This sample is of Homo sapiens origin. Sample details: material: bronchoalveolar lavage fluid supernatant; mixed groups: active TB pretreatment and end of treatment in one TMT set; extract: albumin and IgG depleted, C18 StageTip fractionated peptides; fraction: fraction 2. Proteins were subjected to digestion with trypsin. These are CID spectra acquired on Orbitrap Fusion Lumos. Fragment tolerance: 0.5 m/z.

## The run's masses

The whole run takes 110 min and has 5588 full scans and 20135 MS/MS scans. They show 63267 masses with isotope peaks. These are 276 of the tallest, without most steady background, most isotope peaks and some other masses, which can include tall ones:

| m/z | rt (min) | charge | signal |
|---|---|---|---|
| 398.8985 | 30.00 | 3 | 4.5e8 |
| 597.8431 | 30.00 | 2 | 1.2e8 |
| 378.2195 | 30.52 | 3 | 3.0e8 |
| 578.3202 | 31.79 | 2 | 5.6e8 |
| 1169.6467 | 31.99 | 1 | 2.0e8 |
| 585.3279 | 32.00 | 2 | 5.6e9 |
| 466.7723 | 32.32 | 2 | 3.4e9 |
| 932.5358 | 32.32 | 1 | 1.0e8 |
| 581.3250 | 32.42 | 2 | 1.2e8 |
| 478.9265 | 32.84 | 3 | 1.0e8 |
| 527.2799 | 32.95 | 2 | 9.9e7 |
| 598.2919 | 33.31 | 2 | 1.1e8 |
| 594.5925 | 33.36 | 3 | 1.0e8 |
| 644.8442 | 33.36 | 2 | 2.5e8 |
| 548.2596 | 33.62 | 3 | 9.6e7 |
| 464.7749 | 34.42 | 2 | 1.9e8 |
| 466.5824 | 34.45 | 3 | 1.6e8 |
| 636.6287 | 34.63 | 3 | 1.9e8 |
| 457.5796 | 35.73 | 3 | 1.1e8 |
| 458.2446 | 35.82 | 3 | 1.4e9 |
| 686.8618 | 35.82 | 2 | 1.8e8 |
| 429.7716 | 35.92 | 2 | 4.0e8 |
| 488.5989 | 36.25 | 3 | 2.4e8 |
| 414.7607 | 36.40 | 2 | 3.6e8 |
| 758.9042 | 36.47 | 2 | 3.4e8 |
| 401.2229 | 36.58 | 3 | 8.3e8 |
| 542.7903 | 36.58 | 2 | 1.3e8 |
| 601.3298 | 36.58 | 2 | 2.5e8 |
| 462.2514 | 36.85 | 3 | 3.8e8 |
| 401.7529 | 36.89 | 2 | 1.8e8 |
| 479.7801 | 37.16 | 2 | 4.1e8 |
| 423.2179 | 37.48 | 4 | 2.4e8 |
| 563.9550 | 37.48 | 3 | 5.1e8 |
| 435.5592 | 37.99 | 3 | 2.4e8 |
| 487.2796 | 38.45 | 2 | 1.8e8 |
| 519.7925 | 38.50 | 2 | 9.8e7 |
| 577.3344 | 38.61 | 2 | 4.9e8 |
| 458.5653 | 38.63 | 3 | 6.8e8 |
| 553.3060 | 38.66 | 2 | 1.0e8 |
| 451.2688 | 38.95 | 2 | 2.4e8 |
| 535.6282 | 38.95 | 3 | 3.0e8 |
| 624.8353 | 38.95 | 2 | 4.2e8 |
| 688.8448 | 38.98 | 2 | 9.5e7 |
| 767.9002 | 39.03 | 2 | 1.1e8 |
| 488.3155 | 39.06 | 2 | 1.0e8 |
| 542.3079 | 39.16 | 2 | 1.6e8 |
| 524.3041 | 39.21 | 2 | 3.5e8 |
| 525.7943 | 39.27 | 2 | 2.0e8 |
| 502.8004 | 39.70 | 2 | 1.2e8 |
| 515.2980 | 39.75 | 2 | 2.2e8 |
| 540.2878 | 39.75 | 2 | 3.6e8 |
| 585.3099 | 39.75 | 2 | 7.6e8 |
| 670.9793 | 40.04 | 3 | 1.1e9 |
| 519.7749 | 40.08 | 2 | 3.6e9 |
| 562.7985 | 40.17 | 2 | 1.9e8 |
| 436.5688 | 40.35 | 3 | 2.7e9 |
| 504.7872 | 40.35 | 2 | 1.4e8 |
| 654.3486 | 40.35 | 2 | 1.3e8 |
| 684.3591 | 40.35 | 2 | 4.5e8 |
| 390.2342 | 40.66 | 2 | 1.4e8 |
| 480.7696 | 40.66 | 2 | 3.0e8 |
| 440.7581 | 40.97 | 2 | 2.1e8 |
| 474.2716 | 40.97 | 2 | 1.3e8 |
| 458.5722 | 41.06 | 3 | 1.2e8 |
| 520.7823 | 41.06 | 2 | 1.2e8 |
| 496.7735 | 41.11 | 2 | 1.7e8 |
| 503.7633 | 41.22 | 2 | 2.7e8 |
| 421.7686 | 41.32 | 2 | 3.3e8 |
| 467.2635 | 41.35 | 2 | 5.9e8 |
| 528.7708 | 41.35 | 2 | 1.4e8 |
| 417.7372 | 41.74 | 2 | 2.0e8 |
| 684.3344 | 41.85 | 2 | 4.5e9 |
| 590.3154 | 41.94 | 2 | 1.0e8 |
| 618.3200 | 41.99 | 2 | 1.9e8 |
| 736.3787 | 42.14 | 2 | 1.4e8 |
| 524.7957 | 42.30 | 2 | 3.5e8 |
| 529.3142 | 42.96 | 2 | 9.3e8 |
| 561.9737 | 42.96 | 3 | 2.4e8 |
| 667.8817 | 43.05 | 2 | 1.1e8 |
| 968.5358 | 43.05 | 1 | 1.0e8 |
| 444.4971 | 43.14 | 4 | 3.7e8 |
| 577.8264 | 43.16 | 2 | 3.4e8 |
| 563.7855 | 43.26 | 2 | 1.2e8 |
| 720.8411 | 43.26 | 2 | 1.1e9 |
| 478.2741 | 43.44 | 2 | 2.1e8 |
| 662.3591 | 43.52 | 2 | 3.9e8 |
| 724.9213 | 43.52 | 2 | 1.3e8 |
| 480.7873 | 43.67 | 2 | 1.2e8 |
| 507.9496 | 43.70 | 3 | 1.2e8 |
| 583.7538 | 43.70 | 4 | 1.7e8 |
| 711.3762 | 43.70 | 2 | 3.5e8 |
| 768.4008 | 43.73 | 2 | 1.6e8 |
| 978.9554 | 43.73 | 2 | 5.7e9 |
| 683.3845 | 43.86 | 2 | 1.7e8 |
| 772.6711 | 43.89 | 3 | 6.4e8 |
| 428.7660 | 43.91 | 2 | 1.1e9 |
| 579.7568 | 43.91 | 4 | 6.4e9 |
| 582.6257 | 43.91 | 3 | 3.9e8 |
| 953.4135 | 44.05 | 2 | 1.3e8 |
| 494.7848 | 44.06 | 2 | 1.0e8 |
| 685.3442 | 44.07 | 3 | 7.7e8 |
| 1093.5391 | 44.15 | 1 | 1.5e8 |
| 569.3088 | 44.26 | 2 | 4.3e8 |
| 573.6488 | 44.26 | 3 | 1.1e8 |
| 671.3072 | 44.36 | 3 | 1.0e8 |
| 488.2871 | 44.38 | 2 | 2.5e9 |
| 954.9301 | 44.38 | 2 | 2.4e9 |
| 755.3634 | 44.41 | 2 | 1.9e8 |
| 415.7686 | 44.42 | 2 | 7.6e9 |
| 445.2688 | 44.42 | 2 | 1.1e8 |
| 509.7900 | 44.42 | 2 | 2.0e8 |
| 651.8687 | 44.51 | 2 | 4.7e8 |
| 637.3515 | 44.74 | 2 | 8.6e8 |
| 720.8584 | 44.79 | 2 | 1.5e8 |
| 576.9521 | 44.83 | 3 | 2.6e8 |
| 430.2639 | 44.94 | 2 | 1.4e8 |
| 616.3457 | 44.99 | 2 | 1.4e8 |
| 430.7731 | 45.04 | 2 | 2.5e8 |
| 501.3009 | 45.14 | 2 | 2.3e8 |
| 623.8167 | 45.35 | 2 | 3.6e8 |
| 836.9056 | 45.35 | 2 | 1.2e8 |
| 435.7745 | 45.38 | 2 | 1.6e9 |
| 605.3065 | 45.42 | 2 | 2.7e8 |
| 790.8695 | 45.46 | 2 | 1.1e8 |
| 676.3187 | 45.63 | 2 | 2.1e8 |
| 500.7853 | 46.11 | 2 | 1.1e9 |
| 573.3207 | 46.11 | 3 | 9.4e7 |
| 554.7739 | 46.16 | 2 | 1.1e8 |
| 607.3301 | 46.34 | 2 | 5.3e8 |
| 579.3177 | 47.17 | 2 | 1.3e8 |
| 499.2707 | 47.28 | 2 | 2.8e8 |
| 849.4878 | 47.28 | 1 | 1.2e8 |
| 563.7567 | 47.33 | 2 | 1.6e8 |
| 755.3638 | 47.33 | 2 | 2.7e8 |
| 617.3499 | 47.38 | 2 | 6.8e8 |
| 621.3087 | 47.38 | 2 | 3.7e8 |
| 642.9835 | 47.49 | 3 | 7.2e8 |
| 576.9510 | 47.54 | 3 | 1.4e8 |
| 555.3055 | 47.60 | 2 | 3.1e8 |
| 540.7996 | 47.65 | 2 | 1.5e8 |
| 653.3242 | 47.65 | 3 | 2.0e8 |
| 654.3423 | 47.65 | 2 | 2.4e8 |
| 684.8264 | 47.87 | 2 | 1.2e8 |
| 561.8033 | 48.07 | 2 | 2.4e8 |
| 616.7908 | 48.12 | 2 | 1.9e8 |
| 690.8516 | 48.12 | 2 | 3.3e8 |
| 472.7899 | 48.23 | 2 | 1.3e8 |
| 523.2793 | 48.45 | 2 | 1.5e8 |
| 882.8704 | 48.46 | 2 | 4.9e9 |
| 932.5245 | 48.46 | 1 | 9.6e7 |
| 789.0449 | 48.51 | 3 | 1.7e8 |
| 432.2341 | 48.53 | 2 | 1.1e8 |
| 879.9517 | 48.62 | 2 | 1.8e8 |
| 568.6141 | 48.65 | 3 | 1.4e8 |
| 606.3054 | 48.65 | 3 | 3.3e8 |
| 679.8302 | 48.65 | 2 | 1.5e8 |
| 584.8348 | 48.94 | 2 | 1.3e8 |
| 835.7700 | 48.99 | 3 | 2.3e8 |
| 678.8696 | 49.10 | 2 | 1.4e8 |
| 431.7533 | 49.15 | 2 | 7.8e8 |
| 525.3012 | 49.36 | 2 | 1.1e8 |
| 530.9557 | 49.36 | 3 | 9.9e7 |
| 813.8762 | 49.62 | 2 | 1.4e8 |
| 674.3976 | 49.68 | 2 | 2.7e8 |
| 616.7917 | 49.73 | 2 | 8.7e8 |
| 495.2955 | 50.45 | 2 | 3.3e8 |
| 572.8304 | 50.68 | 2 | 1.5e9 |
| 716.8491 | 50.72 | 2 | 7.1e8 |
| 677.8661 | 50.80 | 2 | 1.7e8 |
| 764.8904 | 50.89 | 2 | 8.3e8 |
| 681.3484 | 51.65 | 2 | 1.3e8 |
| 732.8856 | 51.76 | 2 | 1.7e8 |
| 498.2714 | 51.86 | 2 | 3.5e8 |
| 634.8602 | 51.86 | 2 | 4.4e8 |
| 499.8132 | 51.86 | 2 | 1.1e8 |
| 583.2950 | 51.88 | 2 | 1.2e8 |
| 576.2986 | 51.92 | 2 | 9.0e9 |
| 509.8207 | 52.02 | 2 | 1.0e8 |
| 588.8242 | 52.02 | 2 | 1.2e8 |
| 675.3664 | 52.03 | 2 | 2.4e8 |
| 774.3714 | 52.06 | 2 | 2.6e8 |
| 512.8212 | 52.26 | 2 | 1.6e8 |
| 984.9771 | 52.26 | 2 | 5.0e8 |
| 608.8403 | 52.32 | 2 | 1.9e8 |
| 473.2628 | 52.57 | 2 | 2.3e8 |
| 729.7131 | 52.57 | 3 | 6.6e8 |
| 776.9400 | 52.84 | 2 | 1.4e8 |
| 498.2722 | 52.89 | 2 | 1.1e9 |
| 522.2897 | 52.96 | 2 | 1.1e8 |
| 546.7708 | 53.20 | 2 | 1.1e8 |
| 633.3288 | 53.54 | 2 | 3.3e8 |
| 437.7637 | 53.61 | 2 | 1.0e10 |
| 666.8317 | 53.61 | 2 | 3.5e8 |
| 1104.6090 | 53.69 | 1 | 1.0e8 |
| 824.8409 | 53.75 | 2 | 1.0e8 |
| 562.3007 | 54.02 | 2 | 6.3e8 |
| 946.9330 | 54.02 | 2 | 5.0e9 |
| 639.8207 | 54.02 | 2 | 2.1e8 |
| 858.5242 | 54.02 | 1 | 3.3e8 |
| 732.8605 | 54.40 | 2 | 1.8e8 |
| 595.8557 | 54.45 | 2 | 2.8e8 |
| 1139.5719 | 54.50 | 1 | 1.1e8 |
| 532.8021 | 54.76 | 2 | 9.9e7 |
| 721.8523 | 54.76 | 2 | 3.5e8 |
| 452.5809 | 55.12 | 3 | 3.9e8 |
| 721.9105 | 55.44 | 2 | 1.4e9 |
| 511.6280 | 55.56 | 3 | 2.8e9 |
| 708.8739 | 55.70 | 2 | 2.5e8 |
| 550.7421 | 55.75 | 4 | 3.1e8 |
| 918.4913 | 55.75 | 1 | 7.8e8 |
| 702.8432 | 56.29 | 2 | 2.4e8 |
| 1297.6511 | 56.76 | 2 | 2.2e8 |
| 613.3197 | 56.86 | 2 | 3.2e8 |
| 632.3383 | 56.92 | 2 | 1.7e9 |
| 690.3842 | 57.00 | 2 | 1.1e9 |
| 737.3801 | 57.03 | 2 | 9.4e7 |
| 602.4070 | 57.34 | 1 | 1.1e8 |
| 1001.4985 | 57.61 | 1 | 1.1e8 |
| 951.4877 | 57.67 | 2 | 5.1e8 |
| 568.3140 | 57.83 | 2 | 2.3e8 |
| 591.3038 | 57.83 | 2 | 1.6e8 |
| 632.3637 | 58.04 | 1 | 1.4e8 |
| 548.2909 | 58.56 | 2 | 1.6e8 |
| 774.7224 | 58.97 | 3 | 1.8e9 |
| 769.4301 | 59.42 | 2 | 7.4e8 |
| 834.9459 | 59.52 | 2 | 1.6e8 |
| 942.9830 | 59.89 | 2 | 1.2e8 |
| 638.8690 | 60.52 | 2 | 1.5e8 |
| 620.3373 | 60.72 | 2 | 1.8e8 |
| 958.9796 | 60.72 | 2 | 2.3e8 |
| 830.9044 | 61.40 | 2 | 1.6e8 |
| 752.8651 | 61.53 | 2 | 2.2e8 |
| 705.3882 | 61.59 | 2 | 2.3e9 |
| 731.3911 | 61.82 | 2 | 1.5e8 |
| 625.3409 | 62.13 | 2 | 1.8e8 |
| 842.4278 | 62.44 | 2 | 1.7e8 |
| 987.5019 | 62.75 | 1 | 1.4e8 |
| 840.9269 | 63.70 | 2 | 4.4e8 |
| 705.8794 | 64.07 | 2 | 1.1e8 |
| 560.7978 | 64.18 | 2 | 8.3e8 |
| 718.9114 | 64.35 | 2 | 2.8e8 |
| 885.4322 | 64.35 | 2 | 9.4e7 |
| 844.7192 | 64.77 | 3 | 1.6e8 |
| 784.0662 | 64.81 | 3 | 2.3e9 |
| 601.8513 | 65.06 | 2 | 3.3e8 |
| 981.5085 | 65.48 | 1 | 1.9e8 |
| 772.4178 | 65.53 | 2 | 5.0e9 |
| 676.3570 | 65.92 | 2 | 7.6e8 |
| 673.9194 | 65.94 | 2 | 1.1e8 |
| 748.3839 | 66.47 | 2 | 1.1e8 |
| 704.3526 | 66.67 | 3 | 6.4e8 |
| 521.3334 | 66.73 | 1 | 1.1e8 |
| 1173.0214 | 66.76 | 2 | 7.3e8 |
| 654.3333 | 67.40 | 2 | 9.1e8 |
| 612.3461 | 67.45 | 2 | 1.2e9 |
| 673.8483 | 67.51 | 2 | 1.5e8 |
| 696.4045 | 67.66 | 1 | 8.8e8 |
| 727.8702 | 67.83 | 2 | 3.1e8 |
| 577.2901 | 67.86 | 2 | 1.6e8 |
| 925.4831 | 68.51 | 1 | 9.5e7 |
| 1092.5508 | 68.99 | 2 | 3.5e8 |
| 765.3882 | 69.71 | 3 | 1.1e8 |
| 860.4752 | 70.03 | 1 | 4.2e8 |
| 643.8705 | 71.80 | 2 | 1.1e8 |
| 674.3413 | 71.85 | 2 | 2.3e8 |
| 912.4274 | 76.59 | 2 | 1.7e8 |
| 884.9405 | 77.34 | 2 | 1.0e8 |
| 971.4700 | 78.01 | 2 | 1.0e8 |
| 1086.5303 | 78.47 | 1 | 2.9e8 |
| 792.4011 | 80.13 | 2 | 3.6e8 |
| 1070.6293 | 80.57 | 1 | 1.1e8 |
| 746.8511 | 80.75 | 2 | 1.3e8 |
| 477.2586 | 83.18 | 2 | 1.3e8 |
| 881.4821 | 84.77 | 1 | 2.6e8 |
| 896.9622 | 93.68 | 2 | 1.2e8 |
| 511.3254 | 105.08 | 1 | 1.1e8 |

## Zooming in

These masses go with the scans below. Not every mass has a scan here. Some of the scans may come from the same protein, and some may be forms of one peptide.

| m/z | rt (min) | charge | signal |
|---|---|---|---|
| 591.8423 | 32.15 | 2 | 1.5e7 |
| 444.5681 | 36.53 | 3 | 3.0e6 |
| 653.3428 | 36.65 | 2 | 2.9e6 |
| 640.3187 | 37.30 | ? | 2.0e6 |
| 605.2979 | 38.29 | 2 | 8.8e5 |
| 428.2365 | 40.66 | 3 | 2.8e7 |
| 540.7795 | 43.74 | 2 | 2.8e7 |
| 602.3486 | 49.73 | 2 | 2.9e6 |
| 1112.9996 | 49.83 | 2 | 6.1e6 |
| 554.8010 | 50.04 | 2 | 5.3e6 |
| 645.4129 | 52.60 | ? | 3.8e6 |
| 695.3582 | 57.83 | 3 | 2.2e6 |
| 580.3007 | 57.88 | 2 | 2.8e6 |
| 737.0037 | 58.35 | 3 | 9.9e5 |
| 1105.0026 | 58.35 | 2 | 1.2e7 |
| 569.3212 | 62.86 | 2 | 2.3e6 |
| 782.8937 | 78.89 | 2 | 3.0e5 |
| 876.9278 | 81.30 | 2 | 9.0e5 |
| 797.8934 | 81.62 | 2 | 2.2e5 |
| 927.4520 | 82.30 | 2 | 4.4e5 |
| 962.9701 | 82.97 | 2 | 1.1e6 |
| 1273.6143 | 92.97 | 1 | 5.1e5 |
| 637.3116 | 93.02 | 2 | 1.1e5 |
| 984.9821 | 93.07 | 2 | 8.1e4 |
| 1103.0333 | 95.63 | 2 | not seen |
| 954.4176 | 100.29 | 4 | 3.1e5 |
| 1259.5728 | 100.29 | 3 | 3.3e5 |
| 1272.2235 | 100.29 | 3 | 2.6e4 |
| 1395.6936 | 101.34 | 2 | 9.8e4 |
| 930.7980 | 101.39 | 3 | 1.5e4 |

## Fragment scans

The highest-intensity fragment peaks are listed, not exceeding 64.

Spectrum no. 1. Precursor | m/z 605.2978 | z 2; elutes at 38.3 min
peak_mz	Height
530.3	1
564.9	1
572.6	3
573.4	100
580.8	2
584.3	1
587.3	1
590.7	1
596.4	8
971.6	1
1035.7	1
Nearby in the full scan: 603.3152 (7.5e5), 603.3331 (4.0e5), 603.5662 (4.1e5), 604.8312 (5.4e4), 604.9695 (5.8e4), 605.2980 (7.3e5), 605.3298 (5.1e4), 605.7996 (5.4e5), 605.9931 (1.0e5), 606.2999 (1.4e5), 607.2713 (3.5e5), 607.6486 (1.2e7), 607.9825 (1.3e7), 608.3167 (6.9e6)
Putative peptide: (tmt)-GWTANM(ox)ER
Chance of being right: 75%
Alternatives: something unlisted - 25%
Ion assignments: 596.4 prec-H2O^2

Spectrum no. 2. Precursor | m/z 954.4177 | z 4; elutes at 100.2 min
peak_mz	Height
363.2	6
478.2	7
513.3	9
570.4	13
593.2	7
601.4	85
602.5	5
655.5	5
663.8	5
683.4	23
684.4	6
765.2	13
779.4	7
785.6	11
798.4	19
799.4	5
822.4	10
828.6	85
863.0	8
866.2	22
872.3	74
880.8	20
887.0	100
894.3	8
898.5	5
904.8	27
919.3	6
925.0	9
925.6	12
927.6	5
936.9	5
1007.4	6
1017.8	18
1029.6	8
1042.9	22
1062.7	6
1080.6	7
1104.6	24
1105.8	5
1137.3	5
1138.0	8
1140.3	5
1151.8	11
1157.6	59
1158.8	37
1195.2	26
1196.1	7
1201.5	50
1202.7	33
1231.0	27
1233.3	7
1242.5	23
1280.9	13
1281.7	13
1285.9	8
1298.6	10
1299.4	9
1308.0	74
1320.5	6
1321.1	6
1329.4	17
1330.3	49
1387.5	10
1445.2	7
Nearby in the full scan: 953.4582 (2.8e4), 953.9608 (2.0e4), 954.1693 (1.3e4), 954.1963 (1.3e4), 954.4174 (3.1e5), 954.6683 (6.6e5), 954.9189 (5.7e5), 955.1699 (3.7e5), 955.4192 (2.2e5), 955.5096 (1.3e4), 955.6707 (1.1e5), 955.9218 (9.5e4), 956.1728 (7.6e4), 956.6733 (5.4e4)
Putative peptide: (tmt)-LGLGIDEDDPTADDTSAAVTEEMPPLEGDDDTSR + a calcium ion in place of two protons (+37.947 Da) (site open)
Chance of being right: 90%
Ion assignments: 363.2 y3, 478.2 y4, 593.2 y5, 765.2 y7, 894.3 y8, 1007.4 y9, 1104.6 y10, 1201.5 y11, 601.4 y11^2, 1029.6 y19^2, 1195.2 y22^2, 1231.0 y23^2, 1280.9 y24^2, 1329.4 y25^2, 1387.5 y26^2, 513.3 b3, 570.4 b4, 683.4 b5, 798.4 b6, 927.6 b7, 1157.6 b9, 1242.5 b22^2, 1308.0 b23^2, 1320.5 y25-H2O^2, 1298.6 b23-H2O^2, 655.5 a5, 684.4 b5 M+1, 799.4 b6 M+1, 1202.7 y11 M+1

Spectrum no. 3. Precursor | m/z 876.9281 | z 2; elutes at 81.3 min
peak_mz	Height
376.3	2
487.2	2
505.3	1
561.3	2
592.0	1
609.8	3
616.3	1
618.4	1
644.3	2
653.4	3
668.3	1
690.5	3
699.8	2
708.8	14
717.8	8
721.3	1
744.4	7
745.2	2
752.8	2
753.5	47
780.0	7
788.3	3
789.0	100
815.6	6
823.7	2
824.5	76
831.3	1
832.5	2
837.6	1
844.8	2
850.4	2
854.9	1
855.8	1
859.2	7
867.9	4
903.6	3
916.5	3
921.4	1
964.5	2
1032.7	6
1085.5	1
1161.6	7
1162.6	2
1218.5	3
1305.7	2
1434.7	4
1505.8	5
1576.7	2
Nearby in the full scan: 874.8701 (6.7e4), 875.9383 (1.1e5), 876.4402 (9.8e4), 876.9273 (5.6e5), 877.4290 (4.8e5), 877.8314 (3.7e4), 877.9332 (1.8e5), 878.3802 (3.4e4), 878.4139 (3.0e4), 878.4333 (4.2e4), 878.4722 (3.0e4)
Putative peptide: (tmt)-AFLEVNEEGSEAAAS
Chance of being right: 99%
Ion assignments: 964.5 y10, 561.3 b3, 690.5 b4, 903.6 b6, 1032.7 b7, 1161.6 b8, 1218.5 b9, 1505.8 b12, 1576.7 b13, 867.9 prec-H2O^2, 1162.6 b8 M+1

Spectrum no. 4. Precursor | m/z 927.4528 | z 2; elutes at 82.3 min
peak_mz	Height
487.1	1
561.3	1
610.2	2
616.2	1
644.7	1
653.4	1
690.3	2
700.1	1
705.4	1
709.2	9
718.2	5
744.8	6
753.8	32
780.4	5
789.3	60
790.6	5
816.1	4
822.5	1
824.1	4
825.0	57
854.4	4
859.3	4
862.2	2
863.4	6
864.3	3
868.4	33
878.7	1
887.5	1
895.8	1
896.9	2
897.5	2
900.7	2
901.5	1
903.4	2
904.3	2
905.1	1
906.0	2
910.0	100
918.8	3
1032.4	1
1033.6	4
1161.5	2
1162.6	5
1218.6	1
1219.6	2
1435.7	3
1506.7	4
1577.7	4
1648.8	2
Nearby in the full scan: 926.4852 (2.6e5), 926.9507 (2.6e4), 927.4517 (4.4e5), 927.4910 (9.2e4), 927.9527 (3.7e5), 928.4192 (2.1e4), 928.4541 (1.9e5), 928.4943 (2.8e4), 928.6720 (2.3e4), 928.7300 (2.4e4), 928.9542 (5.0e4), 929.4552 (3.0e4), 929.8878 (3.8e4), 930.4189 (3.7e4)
Putative peptide: (tmt)-AFLEVNEEGSEAAAST
Chance of being right: 90%
Ion assignments: 789.3 b5, 1161.5 b8, 1218.6 b9

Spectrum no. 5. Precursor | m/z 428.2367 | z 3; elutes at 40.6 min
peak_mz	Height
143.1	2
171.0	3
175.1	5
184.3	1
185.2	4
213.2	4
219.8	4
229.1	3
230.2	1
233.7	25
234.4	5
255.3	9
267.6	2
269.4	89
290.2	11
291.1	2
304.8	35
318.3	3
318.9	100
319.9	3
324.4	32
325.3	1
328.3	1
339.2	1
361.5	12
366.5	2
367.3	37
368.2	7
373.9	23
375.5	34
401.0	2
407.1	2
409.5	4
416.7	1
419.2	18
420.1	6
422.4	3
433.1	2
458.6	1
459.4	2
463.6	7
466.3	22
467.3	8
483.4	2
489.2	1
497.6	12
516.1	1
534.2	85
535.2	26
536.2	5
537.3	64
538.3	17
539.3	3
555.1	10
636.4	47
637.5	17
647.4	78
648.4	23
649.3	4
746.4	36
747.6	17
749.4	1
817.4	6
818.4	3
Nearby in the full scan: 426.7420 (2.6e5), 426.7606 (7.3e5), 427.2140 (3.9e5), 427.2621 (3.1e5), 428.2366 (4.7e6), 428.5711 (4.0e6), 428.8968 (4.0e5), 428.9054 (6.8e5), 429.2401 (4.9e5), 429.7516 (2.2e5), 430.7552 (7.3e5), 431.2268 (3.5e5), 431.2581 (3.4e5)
Putative peptide: (tmt)-HVAVLDEDR
Chance of being right: 99%
Ion assignments: 175.1 y1, 290.2 y2, 419.2 y3, 534.2 y4, 647.4 y5, 324.4 y5^2, 746.4 y6, 373.9 y6^2, 817.4 y7, 409.5 y7^2, 367.3 b1, 466.3 b2, 233.7 b2^2, 537.3 b3, 269.4 b3^2, 636.4 b4, 318.9 b4^2, 375.5 b5^2, 497.6 b7^2, 555.1 b8^2, 368.2 b1 M+1, 420.1 y3 M+1, 467.3 b2 M+1, 535.2 y4 M+1, 538.3 b3 M+1, 637.5 b4 M+1, 648.4 y5 M+1, 747.6 y6 M+1, 818.4 y7 M+1

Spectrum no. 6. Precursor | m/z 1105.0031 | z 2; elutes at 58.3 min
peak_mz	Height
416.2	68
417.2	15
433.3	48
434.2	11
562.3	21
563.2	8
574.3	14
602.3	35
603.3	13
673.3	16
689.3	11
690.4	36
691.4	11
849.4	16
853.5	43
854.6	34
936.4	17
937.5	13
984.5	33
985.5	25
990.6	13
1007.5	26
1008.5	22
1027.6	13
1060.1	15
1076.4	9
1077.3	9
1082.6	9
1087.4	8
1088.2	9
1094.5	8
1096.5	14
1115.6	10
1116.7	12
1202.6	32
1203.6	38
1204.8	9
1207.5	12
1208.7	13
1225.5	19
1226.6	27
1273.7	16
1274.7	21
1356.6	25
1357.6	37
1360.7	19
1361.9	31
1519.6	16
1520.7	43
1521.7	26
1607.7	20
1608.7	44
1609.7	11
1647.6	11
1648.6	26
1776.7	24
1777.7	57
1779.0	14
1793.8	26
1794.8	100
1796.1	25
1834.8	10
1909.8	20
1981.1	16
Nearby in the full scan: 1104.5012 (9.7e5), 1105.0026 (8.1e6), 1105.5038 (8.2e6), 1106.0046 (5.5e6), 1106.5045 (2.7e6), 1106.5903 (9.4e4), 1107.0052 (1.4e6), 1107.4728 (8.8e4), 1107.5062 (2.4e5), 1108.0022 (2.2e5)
Putative peptide: (tmt)-ADGESC(cam)SASMMYQEGK(tmt)
Chance of being right: 99%
Ion assignments: 433.3 y2, 562.3 y3, 690.4 y4, 853.5 y5, 984.5 y6, 1115.6 y7, 1202.6 y8, 1273.7 y9, 1360.7 y10, 1520.7 y11, 1607.7 y12, 1793.8 y14, 416.2 b2, 602.3 b4, 689.3 b5, 849.4 b6, 936.4 b7, 1007.5 b8, 1094.5 b9, 1225.5 b10, 1356.6 b11, 1519.6 b12, 1647.6 b13, 1776.7 b14, 673.3 y4-NH3, 1076.4 b9-H2O, 1207.5 b10-H2O, 574.3 a4, 417.2 b2 M+1, 434.2 y2 M+1, 563.2 y3 M+1, 603.3 b4 M+1, 691.4 y4 M+1, 985.5 y6 M+1, 1521.7 y11 M+1

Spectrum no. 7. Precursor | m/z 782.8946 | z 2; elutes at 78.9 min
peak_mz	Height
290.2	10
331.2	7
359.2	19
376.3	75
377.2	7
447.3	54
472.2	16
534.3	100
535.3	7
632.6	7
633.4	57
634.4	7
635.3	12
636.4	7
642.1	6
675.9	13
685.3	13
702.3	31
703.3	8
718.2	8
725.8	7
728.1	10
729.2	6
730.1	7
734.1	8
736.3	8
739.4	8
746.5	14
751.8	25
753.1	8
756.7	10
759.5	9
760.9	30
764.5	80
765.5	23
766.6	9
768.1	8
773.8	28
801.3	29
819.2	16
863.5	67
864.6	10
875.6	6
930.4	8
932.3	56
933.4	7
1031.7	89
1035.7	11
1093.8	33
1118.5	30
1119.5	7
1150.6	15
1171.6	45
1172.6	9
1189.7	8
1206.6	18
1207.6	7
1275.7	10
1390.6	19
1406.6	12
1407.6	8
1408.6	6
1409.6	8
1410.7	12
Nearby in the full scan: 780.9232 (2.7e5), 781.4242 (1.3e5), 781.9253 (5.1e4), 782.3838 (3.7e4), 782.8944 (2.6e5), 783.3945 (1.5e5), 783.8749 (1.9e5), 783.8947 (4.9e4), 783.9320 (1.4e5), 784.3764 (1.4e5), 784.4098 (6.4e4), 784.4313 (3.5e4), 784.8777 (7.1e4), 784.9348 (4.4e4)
Putative peptide: (tmt)-EIYEVPWEDR
Chance of being right: 99%
Ion assignments: 290.2 y2, 702.3 y5, 801.3 y6, 930.4 y7, 1206.6 y9, 359.2 b1, 472.2 b2, 635.3 b3, 764.5 b4, 863.5 b5, 1275.7 b8, 1390.6 b9, 685.3 y5-NH3, 1189.7 y9-NH3, 746.5 b4-H2O, 331.2 a1, 736.3 a4, 773.8 prec-H2O^2, 636.4 b3 M+1, 703.3 y5 M+1, 765.5 b4 M+1, 864.6 b5 M+1, 1207.6 y9 M+1

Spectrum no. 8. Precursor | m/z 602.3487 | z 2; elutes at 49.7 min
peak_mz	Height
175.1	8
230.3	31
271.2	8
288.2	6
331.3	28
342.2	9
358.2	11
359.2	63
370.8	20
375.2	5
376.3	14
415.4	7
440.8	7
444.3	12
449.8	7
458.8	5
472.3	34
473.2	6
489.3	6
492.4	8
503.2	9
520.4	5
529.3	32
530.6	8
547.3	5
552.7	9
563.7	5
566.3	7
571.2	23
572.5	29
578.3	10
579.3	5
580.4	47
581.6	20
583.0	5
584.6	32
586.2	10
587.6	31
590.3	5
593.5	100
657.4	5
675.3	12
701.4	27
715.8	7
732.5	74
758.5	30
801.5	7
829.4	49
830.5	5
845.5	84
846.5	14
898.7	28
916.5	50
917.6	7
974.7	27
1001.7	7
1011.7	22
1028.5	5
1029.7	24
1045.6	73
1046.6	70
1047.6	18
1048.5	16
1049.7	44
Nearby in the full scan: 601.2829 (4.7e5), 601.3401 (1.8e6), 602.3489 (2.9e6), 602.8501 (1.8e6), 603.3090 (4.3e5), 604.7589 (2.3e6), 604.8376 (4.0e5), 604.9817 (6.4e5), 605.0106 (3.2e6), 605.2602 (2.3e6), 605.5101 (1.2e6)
Putative peptide: (tmt)-ELGATGASLR
Chance of being right: 99%
Ion assignments: 175.1 y1, 288.2 y2, 375.2 y3, 503.2 y5, 675.3 y7, 732.5 y8, 845.5 y9, 359.2 b1, 472.3 b2, 529.3 b3, 701.4 b5, 758.5 b6, 829.4 b7, 916.5 b8, 1029.7 b9, 271.2 y2-NH3, 358.2 y3-NH3, 657.4 y7-H2O, 331.3 a1, 444.3 a2, 801.5 a7, 1001.7 a9, 593.5 prec-H2O^2, 473.2 b2 M+1, 830.5 b7 M+1, 846.5 y9 M+1, 917.6 b8 M+1

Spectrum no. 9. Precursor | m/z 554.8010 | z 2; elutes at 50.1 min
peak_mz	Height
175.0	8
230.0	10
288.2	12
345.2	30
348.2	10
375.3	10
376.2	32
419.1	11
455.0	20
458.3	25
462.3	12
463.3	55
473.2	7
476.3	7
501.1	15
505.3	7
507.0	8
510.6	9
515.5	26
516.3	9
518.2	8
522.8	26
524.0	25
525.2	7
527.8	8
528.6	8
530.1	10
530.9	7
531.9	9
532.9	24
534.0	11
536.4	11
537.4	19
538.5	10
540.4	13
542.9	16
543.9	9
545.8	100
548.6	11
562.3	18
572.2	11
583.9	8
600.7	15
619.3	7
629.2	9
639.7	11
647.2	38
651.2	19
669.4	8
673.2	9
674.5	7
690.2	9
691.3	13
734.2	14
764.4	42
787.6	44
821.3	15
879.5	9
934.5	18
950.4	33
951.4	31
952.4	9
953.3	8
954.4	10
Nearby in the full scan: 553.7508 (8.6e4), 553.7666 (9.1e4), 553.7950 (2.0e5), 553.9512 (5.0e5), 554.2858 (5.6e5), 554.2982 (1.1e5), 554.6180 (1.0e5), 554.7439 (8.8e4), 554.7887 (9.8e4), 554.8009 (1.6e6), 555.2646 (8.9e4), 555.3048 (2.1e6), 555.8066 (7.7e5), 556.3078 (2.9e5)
Putative peptide: (tmt)-DLGGTNFR
Chance of being right: 99%
Ion assignments: 175.0 y1, 537.4 y4, 651.2 y6, 764.4 y7, 345.2 b1, 458.3 b2, 515.5 b3, 572.2 b4, 673.2 b5, 787.6 b6, 934.5 b7, 419.1 y3-NH3, 545.8 prec-H2O^2, 516.3 b3 M+1

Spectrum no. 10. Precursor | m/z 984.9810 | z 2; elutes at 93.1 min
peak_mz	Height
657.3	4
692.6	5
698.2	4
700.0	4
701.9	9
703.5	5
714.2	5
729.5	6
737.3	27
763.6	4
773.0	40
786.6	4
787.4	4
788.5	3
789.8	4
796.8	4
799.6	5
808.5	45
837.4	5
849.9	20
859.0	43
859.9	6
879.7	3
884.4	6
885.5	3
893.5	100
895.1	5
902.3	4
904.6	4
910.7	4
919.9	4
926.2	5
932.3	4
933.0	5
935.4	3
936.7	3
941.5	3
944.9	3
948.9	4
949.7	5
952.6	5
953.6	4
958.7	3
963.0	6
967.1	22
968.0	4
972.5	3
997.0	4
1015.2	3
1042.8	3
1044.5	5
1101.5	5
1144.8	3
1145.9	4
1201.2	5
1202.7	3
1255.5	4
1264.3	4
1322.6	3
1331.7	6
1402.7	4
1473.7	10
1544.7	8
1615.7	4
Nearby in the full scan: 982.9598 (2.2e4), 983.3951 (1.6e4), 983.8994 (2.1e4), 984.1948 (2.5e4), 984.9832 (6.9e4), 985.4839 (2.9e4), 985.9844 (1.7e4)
Putative peptide: (tmt)-ATLDVDEAGTEAAAATSF
Chance of being right: 90%
Ion assignments: 729.5 b5, 1044.5 b8, 1101.5 b9, 1202.7 b10, 1331.7 b11, 1402.7 b12, 1473.7 b13, 1544.7 b14, 1615.7 b15

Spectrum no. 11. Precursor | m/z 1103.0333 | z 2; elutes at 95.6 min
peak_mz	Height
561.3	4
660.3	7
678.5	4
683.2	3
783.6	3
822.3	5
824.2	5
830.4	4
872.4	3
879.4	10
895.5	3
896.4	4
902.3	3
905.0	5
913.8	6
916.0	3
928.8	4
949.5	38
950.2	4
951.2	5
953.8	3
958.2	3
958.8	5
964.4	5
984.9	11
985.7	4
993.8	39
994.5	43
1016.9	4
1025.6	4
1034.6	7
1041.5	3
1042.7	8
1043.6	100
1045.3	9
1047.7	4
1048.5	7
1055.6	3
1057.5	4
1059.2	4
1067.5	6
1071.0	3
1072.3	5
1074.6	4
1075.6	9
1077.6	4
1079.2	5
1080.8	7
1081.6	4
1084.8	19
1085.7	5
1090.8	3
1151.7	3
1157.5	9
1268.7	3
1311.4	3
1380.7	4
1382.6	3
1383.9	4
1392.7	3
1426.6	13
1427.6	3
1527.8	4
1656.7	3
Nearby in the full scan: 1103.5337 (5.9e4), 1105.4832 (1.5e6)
Putative peptide: (tmt)-LGLGIDEDDPTADDTSAAVT
Chance of being right: 90%
Ion assignments: 1048.5 y11, 1042.7 b8, 1157.5 b9, 1426.6 b12, 1656.7 b14, 1427.6 b12 M+1

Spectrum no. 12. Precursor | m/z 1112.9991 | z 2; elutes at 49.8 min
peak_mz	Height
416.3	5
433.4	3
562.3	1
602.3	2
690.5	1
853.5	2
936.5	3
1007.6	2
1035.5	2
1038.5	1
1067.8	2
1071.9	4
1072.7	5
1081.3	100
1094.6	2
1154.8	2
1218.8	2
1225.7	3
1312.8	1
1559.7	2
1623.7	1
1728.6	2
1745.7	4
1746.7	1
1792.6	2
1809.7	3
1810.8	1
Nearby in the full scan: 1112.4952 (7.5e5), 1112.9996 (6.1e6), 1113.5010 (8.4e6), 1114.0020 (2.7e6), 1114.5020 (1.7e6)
Against scan 6, the neutral mass is about 15.99 Da heavier. Recurring here: that scan's b7, b8, b9, b10, y2, y3, y4 and y5. Moved by the same mass: scan 6's y14 to 1809.7.
Putative peptide: (tmt)-ADGESC(cam)SASMM(ox)YQEGK(tmt)
Chance of being right: 80%
Alternatives: (tmt)-ADGESC(cam)SASM(ox)MYQEGK(tmt) - 20%
Ion assignments (best match): 433.4 y2, 562.3 y3, 690.5 y4, 853.5 y5, 1809.7 y14, 602.3 b4, 936.5 b7, 1007.6 b8, 1094.6 b9, 1225.7 b10, 1810.8 y14 M+1

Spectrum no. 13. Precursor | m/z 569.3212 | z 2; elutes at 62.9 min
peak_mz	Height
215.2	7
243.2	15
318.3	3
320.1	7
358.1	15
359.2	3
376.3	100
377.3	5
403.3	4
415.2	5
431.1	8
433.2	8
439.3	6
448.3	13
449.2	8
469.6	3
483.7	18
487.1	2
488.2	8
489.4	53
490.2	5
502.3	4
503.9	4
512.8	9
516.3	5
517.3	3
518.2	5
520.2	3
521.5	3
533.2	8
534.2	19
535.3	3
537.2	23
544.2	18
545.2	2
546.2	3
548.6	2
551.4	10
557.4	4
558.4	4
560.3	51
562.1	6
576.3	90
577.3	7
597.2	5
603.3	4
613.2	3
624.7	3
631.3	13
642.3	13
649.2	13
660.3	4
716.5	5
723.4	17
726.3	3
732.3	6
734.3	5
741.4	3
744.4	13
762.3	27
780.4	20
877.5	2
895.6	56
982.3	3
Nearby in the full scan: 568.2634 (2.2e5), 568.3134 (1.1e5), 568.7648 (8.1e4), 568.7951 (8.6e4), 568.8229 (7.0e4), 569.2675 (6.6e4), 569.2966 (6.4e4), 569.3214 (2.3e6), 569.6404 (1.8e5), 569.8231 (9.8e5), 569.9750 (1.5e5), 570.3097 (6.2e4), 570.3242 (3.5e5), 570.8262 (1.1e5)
Putative peptide: IEDGFSLK(tmt)
Chance of being right: 99%
Ion assignments: 376.3 y1, 489.4 y2, 576.3 y3, 723.4 y4, 780.4 y5, 895.6 y6, 448.3 y6^2, 512.8 y7^2, 243.2 b2, 358.1 b3, 415.2 b4, 649.2 b6, 762.3 b7, 877.5 y6-H2O, 544.2 b5-H2O, 631.3 b6-H2O, 744.4 b7-H2O, 215.2 a2, 534.2 a5, 734.3 a7, 560.3 prec-H2O^2, 377.3 y1 M+1, 490.2 y2 M+1, 545.2 b5-H2O M+1, 577.3 y3 M+1

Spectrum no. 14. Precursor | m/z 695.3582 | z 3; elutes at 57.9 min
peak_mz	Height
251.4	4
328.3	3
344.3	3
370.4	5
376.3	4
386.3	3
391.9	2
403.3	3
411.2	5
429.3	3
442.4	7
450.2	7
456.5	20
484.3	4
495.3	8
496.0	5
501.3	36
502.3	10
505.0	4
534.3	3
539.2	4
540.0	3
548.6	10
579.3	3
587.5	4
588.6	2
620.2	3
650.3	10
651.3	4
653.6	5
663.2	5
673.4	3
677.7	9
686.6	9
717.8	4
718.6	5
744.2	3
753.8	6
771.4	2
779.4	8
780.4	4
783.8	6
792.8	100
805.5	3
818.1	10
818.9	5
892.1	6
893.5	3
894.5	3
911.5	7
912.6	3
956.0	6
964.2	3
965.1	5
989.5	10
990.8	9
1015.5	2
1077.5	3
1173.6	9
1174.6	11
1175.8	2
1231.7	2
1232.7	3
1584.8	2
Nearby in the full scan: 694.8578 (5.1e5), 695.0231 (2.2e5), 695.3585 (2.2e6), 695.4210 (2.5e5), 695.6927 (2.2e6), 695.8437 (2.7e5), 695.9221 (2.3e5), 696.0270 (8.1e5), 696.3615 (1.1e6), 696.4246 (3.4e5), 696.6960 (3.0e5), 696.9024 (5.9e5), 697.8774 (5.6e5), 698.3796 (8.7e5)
Putative peptide: (tmt)-RDPPSEPSPLEAEFQR
Chance of being right: 99%
Ion assignments: 450.2 y3, 579.3 y4, 650.3 y5, 779.4 y6, 989.5 y8, 495.3 y8^2, 1173.6 y10, 587.5 y10^2, 792.8 y14^2, 386.3 b1, 501.3 b2, 391.9 b5^2, 911.5 b6, 456.5 b6^2, 548.6 b8^2, 717.8 b11^2, 818.1 b13^2, 686.6 y12-H2O^2, 484.3 b2-NH3, 893.5 b6-H2O, 1077.5 b8-H2O, 1174.6 b9-H2O, 502.3 b2 M+1, 651.3 y5 M+1, 780.4 y6 M+1, 912.6 b6 M+1, 1175.8 b9-H2O M+1

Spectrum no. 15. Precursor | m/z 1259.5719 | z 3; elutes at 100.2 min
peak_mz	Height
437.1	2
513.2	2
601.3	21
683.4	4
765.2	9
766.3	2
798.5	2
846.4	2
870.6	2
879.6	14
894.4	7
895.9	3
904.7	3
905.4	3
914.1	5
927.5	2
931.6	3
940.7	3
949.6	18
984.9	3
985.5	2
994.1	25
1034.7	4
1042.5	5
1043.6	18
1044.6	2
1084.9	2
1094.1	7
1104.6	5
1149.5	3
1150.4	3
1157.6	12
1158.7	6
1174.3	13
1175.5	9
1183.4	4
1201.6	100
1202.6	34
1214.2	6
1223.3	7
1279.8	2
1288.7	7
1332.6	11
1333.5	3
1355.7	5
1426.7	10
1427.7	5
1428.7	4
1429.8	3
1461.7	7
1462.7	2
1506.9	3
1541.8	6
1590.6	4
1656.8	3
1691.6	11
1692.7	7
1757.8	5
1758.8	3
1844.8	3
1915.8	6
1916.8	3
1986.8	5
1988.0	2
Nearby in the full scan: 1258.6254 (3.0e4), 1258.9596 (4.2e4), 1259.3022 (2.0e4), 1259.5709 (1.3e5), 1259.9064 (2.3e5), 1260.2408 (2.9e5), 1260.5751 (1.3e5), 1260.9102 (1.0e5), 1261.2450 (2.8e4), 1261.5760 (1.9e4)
Relative to scan 2, this peptide measures about 37.95 Da lighter. The peaks in common include that scan's b6, b7, b9, y7, y8, y10, y11 and y11^2. Moved by the same mass, divided by the ion's charge: that scan's b22^2 to 1223.3, b23^2 to 1288.7.
Putative peptide: (tmt)-LGLGIDEDDPTADDTSAAVTEEMPPLEGDDDTSR
Chance of being right: 99%
Ion assignments: 765.2 y7, 894.4 y8, 1104.6 y10, 1201.6 y11, 601.3 y11^2, 1332.6 y12, 1461.7 y13, 1590.6 y14, 1691.6 y15, 846.4 y15^2, 895.9 y16^2, 931.6 y17^2, 683.4 b5, 798.5 b6, 927.5 b7, 1042.5 b8, 1157.6 b9, 1355.7 b11, 1426.7 b12, 1541.8 b13, 1656.8 b14, 1757.8 b15, 879.6 b15^2, 1986.8 b18, 994.1 b18^2, 1043.6 b19^2, 1094.1 b20^2, 1223.3 b22^2, 1288.7 b23^2, 1506.9 b27^2, 949.6 b17-H2O^2, 1149.5 b21-H2O^2, 1214.2 b22-H2O^2, 1279.8 b23-H2O^2, 766.3 y7 M+1, 1202.6 y11 M+1, 1333.5 y12 M+1, 1427.7 b12 M+1, 1462.7 y13 M+1, 1692.7 y15 M+1, 1758.8 b15 M+1

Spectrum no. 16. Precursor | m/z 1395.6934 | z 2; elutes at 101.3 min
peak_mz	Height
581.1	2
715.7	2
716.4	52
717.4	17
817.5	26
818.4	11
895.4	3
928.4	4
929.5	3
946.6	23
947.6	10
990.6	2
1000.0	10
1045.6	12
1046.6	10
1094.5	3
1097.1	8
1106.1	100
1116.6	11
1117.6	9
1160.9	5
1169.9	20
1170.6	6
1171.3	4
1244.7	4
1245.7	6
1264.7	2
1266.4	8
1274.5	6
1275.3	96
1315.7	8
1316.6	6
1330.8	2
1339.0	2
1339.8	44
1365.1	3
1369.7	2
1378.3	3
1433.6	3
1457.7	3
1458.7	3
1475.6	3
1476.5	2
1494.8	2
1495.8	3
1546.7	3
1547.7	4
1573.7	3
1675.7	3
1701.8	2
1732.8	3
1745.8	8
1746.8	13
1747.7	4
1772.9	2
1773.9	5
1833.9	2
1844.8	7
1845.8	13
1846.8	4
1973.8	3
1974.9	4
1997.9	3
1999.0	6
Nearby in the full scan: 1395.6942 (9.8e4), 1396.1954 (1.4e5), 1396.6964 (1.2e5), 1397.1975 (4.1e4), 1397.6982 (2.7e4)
Putative peptide: (ac)-AEPLQPDPGAAEDAAAQAVETPGWK(tmt)
Chance of being right: 99%
Ion assignments: 716.4 y4, 817.5 y5, 946.6 y6, 1045.6 y7, 1116.6 y8, 1244.7 y9, 1315.7 y10, 1701.8 y14, 1772.9 y15, 1997.9 y18, 1169.9 y21^2, 1475.6 b15, 1546.7 b16, 1745.8 b18, 1844.8 b19, 1973.8 b20, 1369.7 y11-NH3, 717.4 y4 M+1, 818.4 y5 M+1, 947.6 y6 M+1, 1046.6 y7 M+1, 1117.6 y8 M+1, 1476.5 b15 M+1, 1974.9 b20 M+1

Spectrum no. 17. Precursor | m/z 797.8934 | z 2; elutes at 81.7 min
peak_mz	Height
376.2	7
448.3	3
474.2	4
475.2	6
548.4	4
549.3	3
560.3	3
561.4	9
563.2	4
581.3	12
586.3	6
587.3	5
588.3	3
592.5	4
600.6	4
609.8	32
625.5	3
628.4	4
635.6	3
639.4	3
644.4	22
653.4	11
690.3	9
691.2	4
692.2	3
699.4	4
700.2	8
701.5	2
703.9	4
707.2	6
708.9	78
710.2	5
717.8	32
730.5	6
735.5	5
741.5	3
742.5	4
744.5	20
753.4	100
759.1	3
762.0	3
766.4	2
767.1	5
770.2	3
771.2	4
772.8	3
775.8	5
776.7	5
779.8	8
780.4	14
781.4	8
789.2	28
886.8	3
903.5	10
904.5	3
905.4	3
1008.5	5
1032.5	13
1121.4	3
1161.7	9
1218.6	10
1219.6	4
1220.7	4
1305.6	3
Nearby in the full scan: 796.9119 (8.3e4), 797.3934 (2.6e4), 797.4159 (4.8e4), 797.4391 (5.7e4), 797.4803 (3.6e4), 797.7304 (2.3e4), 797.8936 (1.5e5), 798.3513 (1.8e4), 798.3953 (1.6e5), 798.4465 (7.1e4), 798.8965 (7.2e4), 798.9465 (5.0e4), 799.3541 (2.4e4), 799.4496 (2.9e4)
Compared with scan 3, this peptide measures about 158.07 Da lighter. Recurring here: scan 3's b3, b4, b6, b7, b8 and b9.
Putative peptide: (tmt)-AFLEVNEEGSEAA
Chance of being right: 90%
Ion assignments: 563.2 y6, 448.3 b2, 561.4 b3, 690.3 b4, 903.5 b6, 1032.5 b7, 1161.7 b8, 1218.6 b9, 1305.6 b10, 691.2 b4 M+1, 904.5 b6 M+1, 1219.6 b9 M+1

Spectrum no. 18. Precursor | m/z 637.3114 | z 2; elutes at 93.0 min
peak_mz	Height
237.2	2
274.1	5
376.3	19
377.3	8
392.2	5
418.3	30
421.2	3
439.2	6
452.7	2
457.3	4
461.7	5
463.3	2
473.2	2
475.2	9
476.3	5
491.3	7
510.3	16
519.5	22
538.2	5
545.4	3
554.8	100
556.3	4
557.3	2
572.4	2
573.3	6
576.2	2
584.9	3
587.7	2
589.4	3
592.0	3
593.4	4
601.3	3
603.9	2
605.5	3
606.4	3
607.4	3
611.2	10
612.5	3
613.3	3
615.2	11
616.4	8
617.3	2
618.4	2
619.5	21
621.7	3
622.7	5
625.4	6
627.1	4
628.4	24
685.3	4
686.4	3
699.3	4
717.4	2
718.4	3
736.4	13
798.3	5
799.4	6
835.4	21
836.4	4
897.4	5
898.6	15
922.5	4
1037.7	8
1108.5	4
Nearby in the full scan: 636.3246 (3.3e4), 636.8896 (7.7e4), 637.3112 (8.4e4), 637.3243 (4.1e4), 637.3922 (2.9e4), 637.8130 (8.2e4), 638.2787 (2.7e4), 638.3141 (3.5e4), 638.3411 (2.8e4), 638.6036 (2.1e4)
Putative peptide: (tmt)-DDLYVSDAF
Chance of being right: 99%
Ion assignments: 237.2 y2, 439.2 y4, 538.2 y5, 573.3 b3, 736.4 b4, 835.4 b5, 922.5 b6, 1037.7 b7, 1108.5 b8, 421.2 y4-H2O, 718.4 b4-H2O, 628.4 prec-H2O^2, 836.4 b5 M+1

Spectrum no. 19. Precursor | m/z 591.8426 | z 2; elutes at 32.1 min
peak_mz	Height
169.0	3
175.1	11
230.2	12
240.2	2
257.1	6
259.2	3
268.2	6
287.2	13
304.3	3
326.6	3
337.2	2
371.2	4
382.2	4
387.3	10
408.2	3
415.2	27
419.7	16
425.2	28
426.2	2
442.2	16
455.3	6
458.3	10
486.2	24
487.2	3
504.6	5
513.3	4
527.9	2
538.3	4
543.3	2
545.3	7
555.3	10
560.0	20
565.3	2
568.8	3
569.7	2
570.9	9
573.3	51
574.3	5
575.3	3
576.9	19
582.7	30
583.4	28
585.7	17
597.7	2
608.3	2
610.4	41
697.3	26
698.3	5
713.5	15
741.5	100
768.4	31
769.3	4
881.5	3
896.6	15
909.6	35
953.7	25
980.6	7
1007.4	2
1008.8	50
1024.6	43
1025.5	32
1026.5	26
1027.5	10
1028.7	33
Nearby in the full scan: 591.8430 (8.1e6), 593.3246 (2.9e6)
Putative peptide: (tmt)-GQASPAPAVR
Chance of being right: 99%
Ion assignments: 175.1 y1, 442.2 y4, 513.3 y5, 610.4 y6, 697.3 y7, 768.4 y8, 896.6 y9, 287.2 b1, 415.2 b2, 486.2 b3, 573.3 b4, 741.5 b6, 909.6 b8, 425.2 y4-NH3, 555.3 b4-H2O, 259.2 a1, 387.3 a2, 458.3 a3, 545.3 a4, 881.5 a8, 980.6 a9, 582.7 prec-H2O^2, 426.2 y4-NH3 M+1, 487.2 b3 M+1, 574.3 b4 M+1, 698.3 y7 M+1, 769.3 y8 M+1

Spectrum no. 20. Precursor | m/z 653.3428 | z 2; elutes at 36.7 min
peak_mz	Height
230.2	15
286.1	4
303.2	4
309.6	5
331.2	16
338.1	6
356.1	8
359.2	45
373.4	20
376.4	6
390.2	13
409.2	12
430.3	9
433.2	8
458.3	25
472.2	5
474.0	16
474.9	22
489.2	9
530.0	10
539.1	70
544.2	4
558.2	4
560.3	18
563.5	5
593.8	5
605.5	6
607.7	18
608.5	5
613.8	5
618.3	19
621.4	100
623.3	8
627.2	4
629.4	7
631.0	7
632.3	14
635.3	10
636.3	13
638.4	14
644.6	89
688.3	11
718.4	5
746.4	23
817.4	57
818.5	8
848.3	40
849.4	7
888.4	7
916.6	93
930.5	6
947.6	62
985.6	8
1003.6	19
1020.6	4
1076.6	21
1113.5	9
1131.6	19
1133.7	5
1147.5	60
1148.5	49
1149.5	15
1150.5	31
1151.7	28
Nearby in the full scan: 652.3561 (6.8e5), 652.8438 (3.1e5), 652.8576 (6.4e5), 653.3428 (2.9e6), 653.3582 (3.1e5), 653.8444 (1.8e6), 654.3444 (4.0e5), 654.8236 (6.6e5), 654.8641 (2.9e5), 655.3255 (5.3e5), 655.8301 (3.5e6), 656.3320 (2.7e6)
Putative peptide: (tmt)-EVC(cam)QAVSQR
Chance of being right: 99%
Ion assignments: 303.2 y2, 390.2 y3, 489.2 y4, 560.3 y5, 688.3 y6, 848.3 y7, 947.6 y8, 359.2 b1, 458.3 b2, 618.3 b3, 746.4 b4, 817.4 b5, 916.6 b6, 1003.6 b7, 1131.6 b8, 286.1 y2-NH3, 472.2 y4-NH3, 930.5 y8-NH3, 985.6 b7-H2O, 1113.5 b8-H2O, 331.2 a1, 430.3 a2, 718.4 a4, 888.4 a6, 644.6 prec-H2O^2, 818.5 b5 M+1, 849.4 y7 M+1

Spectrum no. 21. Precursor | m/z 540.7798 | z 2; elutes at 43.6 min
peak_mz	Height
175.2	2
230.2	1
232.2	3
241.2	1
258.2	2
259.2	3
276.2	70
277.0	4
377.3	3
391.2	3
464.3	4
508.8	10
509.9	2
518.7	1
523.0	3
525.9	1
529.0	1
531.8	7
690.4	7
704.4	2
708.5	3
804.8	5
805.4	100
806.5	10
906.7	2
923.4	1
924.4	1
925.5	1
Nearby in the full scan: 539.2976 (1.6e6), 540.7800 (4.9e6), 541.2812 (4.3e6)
Putative peptide: (tmt)-FSPEN(deam)TR
Chance of being right: 99%
Ion assignments: 175.2 y1, 276.2 y2, 391.2 y3, 377.3 b1, 464.3 b2, 690.4 b4, 805.4 b5, 906.7 b6, 258.2 y2-H2O, 259.2 y2-NH3, 531.8 prec-H2O^2, 806.5 b5 M+1

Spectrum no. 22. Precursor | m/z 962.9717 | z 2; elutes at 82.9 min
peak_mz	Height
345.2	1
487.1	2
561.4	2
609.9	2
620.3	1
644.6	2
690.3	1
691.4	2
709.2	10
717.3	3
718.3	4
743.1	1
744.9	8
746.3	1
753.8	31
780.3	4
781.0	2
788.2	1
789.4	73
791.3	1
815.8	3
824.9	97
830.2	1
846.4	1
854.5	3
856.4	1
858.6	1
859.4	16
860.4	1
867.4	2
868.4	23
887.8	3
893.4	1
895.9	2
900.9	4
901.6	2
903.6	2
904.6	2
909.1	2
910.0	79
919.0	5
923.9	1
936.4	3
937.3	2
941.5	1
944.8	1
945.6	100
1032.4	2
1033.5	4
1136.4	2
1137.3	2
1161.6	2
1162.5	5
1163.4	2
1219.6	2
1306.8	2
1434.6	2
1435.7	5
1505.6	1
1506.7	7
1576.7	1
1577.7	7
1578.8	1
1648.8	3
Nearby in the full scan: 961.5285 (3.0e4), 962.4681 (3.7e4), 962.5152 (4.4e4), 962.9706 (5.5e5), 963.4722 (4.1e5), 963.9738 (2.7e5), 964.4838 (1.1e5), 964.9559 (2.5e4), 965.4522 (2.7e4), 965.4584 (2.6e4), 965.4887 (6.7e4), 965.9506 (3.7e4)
Putative peptide: (tmt)-AFLEVNEEGSEAAASTA
Chance of being right: 90%
Ion assignments: 561.4 b3, 789.4 b5, 1161.6 b8, 1434.6 b11

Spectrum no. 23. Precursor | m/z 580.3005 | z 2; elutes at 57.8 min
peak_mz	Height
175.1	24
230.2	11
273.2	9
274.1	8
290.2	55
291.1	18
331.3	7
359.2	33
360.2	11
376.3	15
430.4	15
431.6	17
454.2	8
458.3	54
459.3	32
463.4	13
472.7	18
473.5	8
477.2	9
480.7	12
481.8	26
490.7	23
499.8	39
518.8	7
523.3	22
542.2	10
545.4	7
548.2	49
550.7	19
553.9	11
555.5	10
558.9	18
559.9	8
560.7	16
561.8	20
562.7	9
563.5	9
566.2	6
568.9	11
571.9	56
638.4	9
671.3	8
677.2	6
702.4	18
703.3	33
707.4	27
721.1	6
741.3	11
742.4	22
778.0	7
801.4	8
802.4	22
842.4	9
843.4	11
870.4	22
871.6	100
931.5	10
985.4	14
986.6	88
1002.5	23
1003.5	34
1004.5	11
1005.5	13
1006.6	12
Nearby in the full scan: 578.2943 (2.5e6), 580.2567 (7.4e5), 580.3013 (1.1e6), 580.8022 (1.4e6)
Relative to scan 7, the neutral mass is about 405.19 Da lighter. Shared peaks include scan 7's b1, y2, y5 and y6. Shifted by that mass: that scan's b5 to 458.3 (b2 here), b8 to 870.4 (b5 here), b9 to 985.4 (b6 here).
Putative peptide: (tmt)-EVPWEDR
Chance of being right: 98%
Ion assignments: 175.1 y1, 290.2 y2, 702.4 y5, 801.4 y6, 359.2 b1, 458.3 b2, 741.3 b4, 870.4 b5, 985.4 b6, 331.3 a1, 360.2 b1 M+1

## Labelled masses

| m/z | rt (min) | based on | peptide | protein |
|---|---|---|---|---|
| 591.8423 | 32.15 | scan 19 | (tmt)-GQASPAPAVR | HK3 |
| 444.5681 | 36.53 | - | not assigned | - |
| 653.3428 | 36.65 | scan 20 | (tmt)-EVC(cam)QAVSQR | HK3 |
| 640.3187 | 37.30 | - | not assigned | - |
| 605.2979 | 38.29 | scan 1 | (tmt)-GWTANM(ox)ER (uncertain) | HSP90AA1 (or a close relative), if the peptide is right |
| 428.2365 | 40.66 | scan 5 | (tmt)-HVAVLDEDR | HK3 |
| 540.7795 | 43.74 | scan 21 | (tmt)-FSPEN(deam)TR | SERPINC1 |
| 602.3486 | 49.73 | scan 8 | (tmt)-ELGATGASLR | HK3 |
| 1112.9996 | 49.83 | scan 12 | (tmt)-ADGESC(cam)SASMM(ox)YQEGK(tmt) (site uncertain) | SERPINC1 |
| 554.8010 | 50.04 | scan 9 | (tmt)-DLGGTNFR | HK3 (or a close relative) |
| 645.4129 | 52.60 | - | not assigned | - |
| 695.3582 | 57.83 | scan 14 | (tmt)-RDPPSEPSPLEAEFQR | PTPRC |
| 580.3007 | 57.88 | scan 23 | (tmt)-EVPWEDR | CST4 (or a close relative) |
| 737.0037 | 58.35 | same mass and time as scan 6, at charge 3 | (tmt)-ADGESC(cam)SASMMYQEGK(tmt) | SERPINC1 |
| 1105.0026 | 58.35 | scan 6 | (tmt)-ADGESC(cam)SASMMYQEGK(tmt) | SERPINC1 |
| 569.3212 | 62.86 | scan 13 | IEDGFSLK(tmt) | SERPINC1 |
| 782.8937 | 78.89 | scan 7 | (tmt)-EIYEVPWEDR | CST4 |
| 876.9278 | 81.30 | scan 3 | (tmt)-AFLEVNEEGSEAAAS | SERPINC1 |
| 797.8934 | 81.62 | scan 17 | (tmt)-AFLEVNEEGSEAA | SERPINC1 |
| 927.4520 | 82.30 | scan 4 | (tmt)-AFLEVNEEGSEAAAST | SERPINC1 |
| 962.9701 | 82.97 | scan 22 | (tmt)-AFLEVNEEGSEAAASTA | SERPINC1 |
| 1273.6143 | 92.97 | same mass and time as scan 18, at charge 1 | (tmt)-DDLYVSDAF | SERPINC1 |
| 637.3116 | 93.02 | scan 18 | (tmt)-DDLYVSDAF | SERPINC1 |
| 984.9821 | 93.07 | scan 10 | (tmt)-ATLDVDEAGTEAAAATSF | SERPINA4 |
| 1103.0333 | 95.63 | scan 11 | (tmt)-LGLGIDEDDPTADDTSAAVT | HSP90AA1 |
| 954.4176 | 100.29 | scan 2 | (tmt)-LGLGIDEDDPTADDTSAAVTEEMPPLEGDDDTSR with a calcium ion in place of two protons (+37.947 Da) (unlocalised) | HSP90AA1 |
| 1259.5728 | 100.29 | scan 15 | (tmt)-LGLGIDEDDPTADDTSAAVTEEMPPLEGDDDTSR | HSP90AA1 |
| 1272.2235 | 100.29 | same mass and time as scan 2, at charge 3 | (tmt)-LGLGIDEDDPTADDTSAAVTEEMPPLEGDDDTSR plus a calcium ion in place of two protons (+37.947 Da), site not determined | HSP90AA1 |
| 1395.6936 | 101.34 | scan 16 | (ac)-AEPLQPDPGAAEDAAAQAVETPGWK(tmt) | HEBP2 |
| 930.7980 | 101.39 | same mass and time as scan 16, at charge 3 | (ac)-AEPLQPDPGAAEDAAAQAVETPGWK(tmt) | HEBP2 |

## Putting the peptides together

- Scans 2, 11 and 15: 2 peptides of Heat shock protein HSP 90-alpha (HSP90AA1, P07900). These scans cover residues 694-727 of its 732 residues. Scan 1 may belong here too.
- Scans 3, 4, 6, 12, 13, 17, 18, 21 and 22: 8 peptides of Antithrombin-III (SERPINC1, P01008). These scans cover residues 261-267, 274-289, 357-364, 392-400 and 403-419 of its 464 residues.
- Scans 5, 8, 9, 19 and 20: 5 peptides of Hexokinase-3 (HK3, P52790). These scans cover residues 64-73, 95-104, 257-265, 542-549 and 827-835 of its 923 residues. 1 of the peptides could also come from a close relative.
- Scans 7 and 23: 2 peptides of Cystatin-S (CST4, P01036). These scans cover residues 121-130 of its 141 residues. 1 of the peptides could also come from a close relative.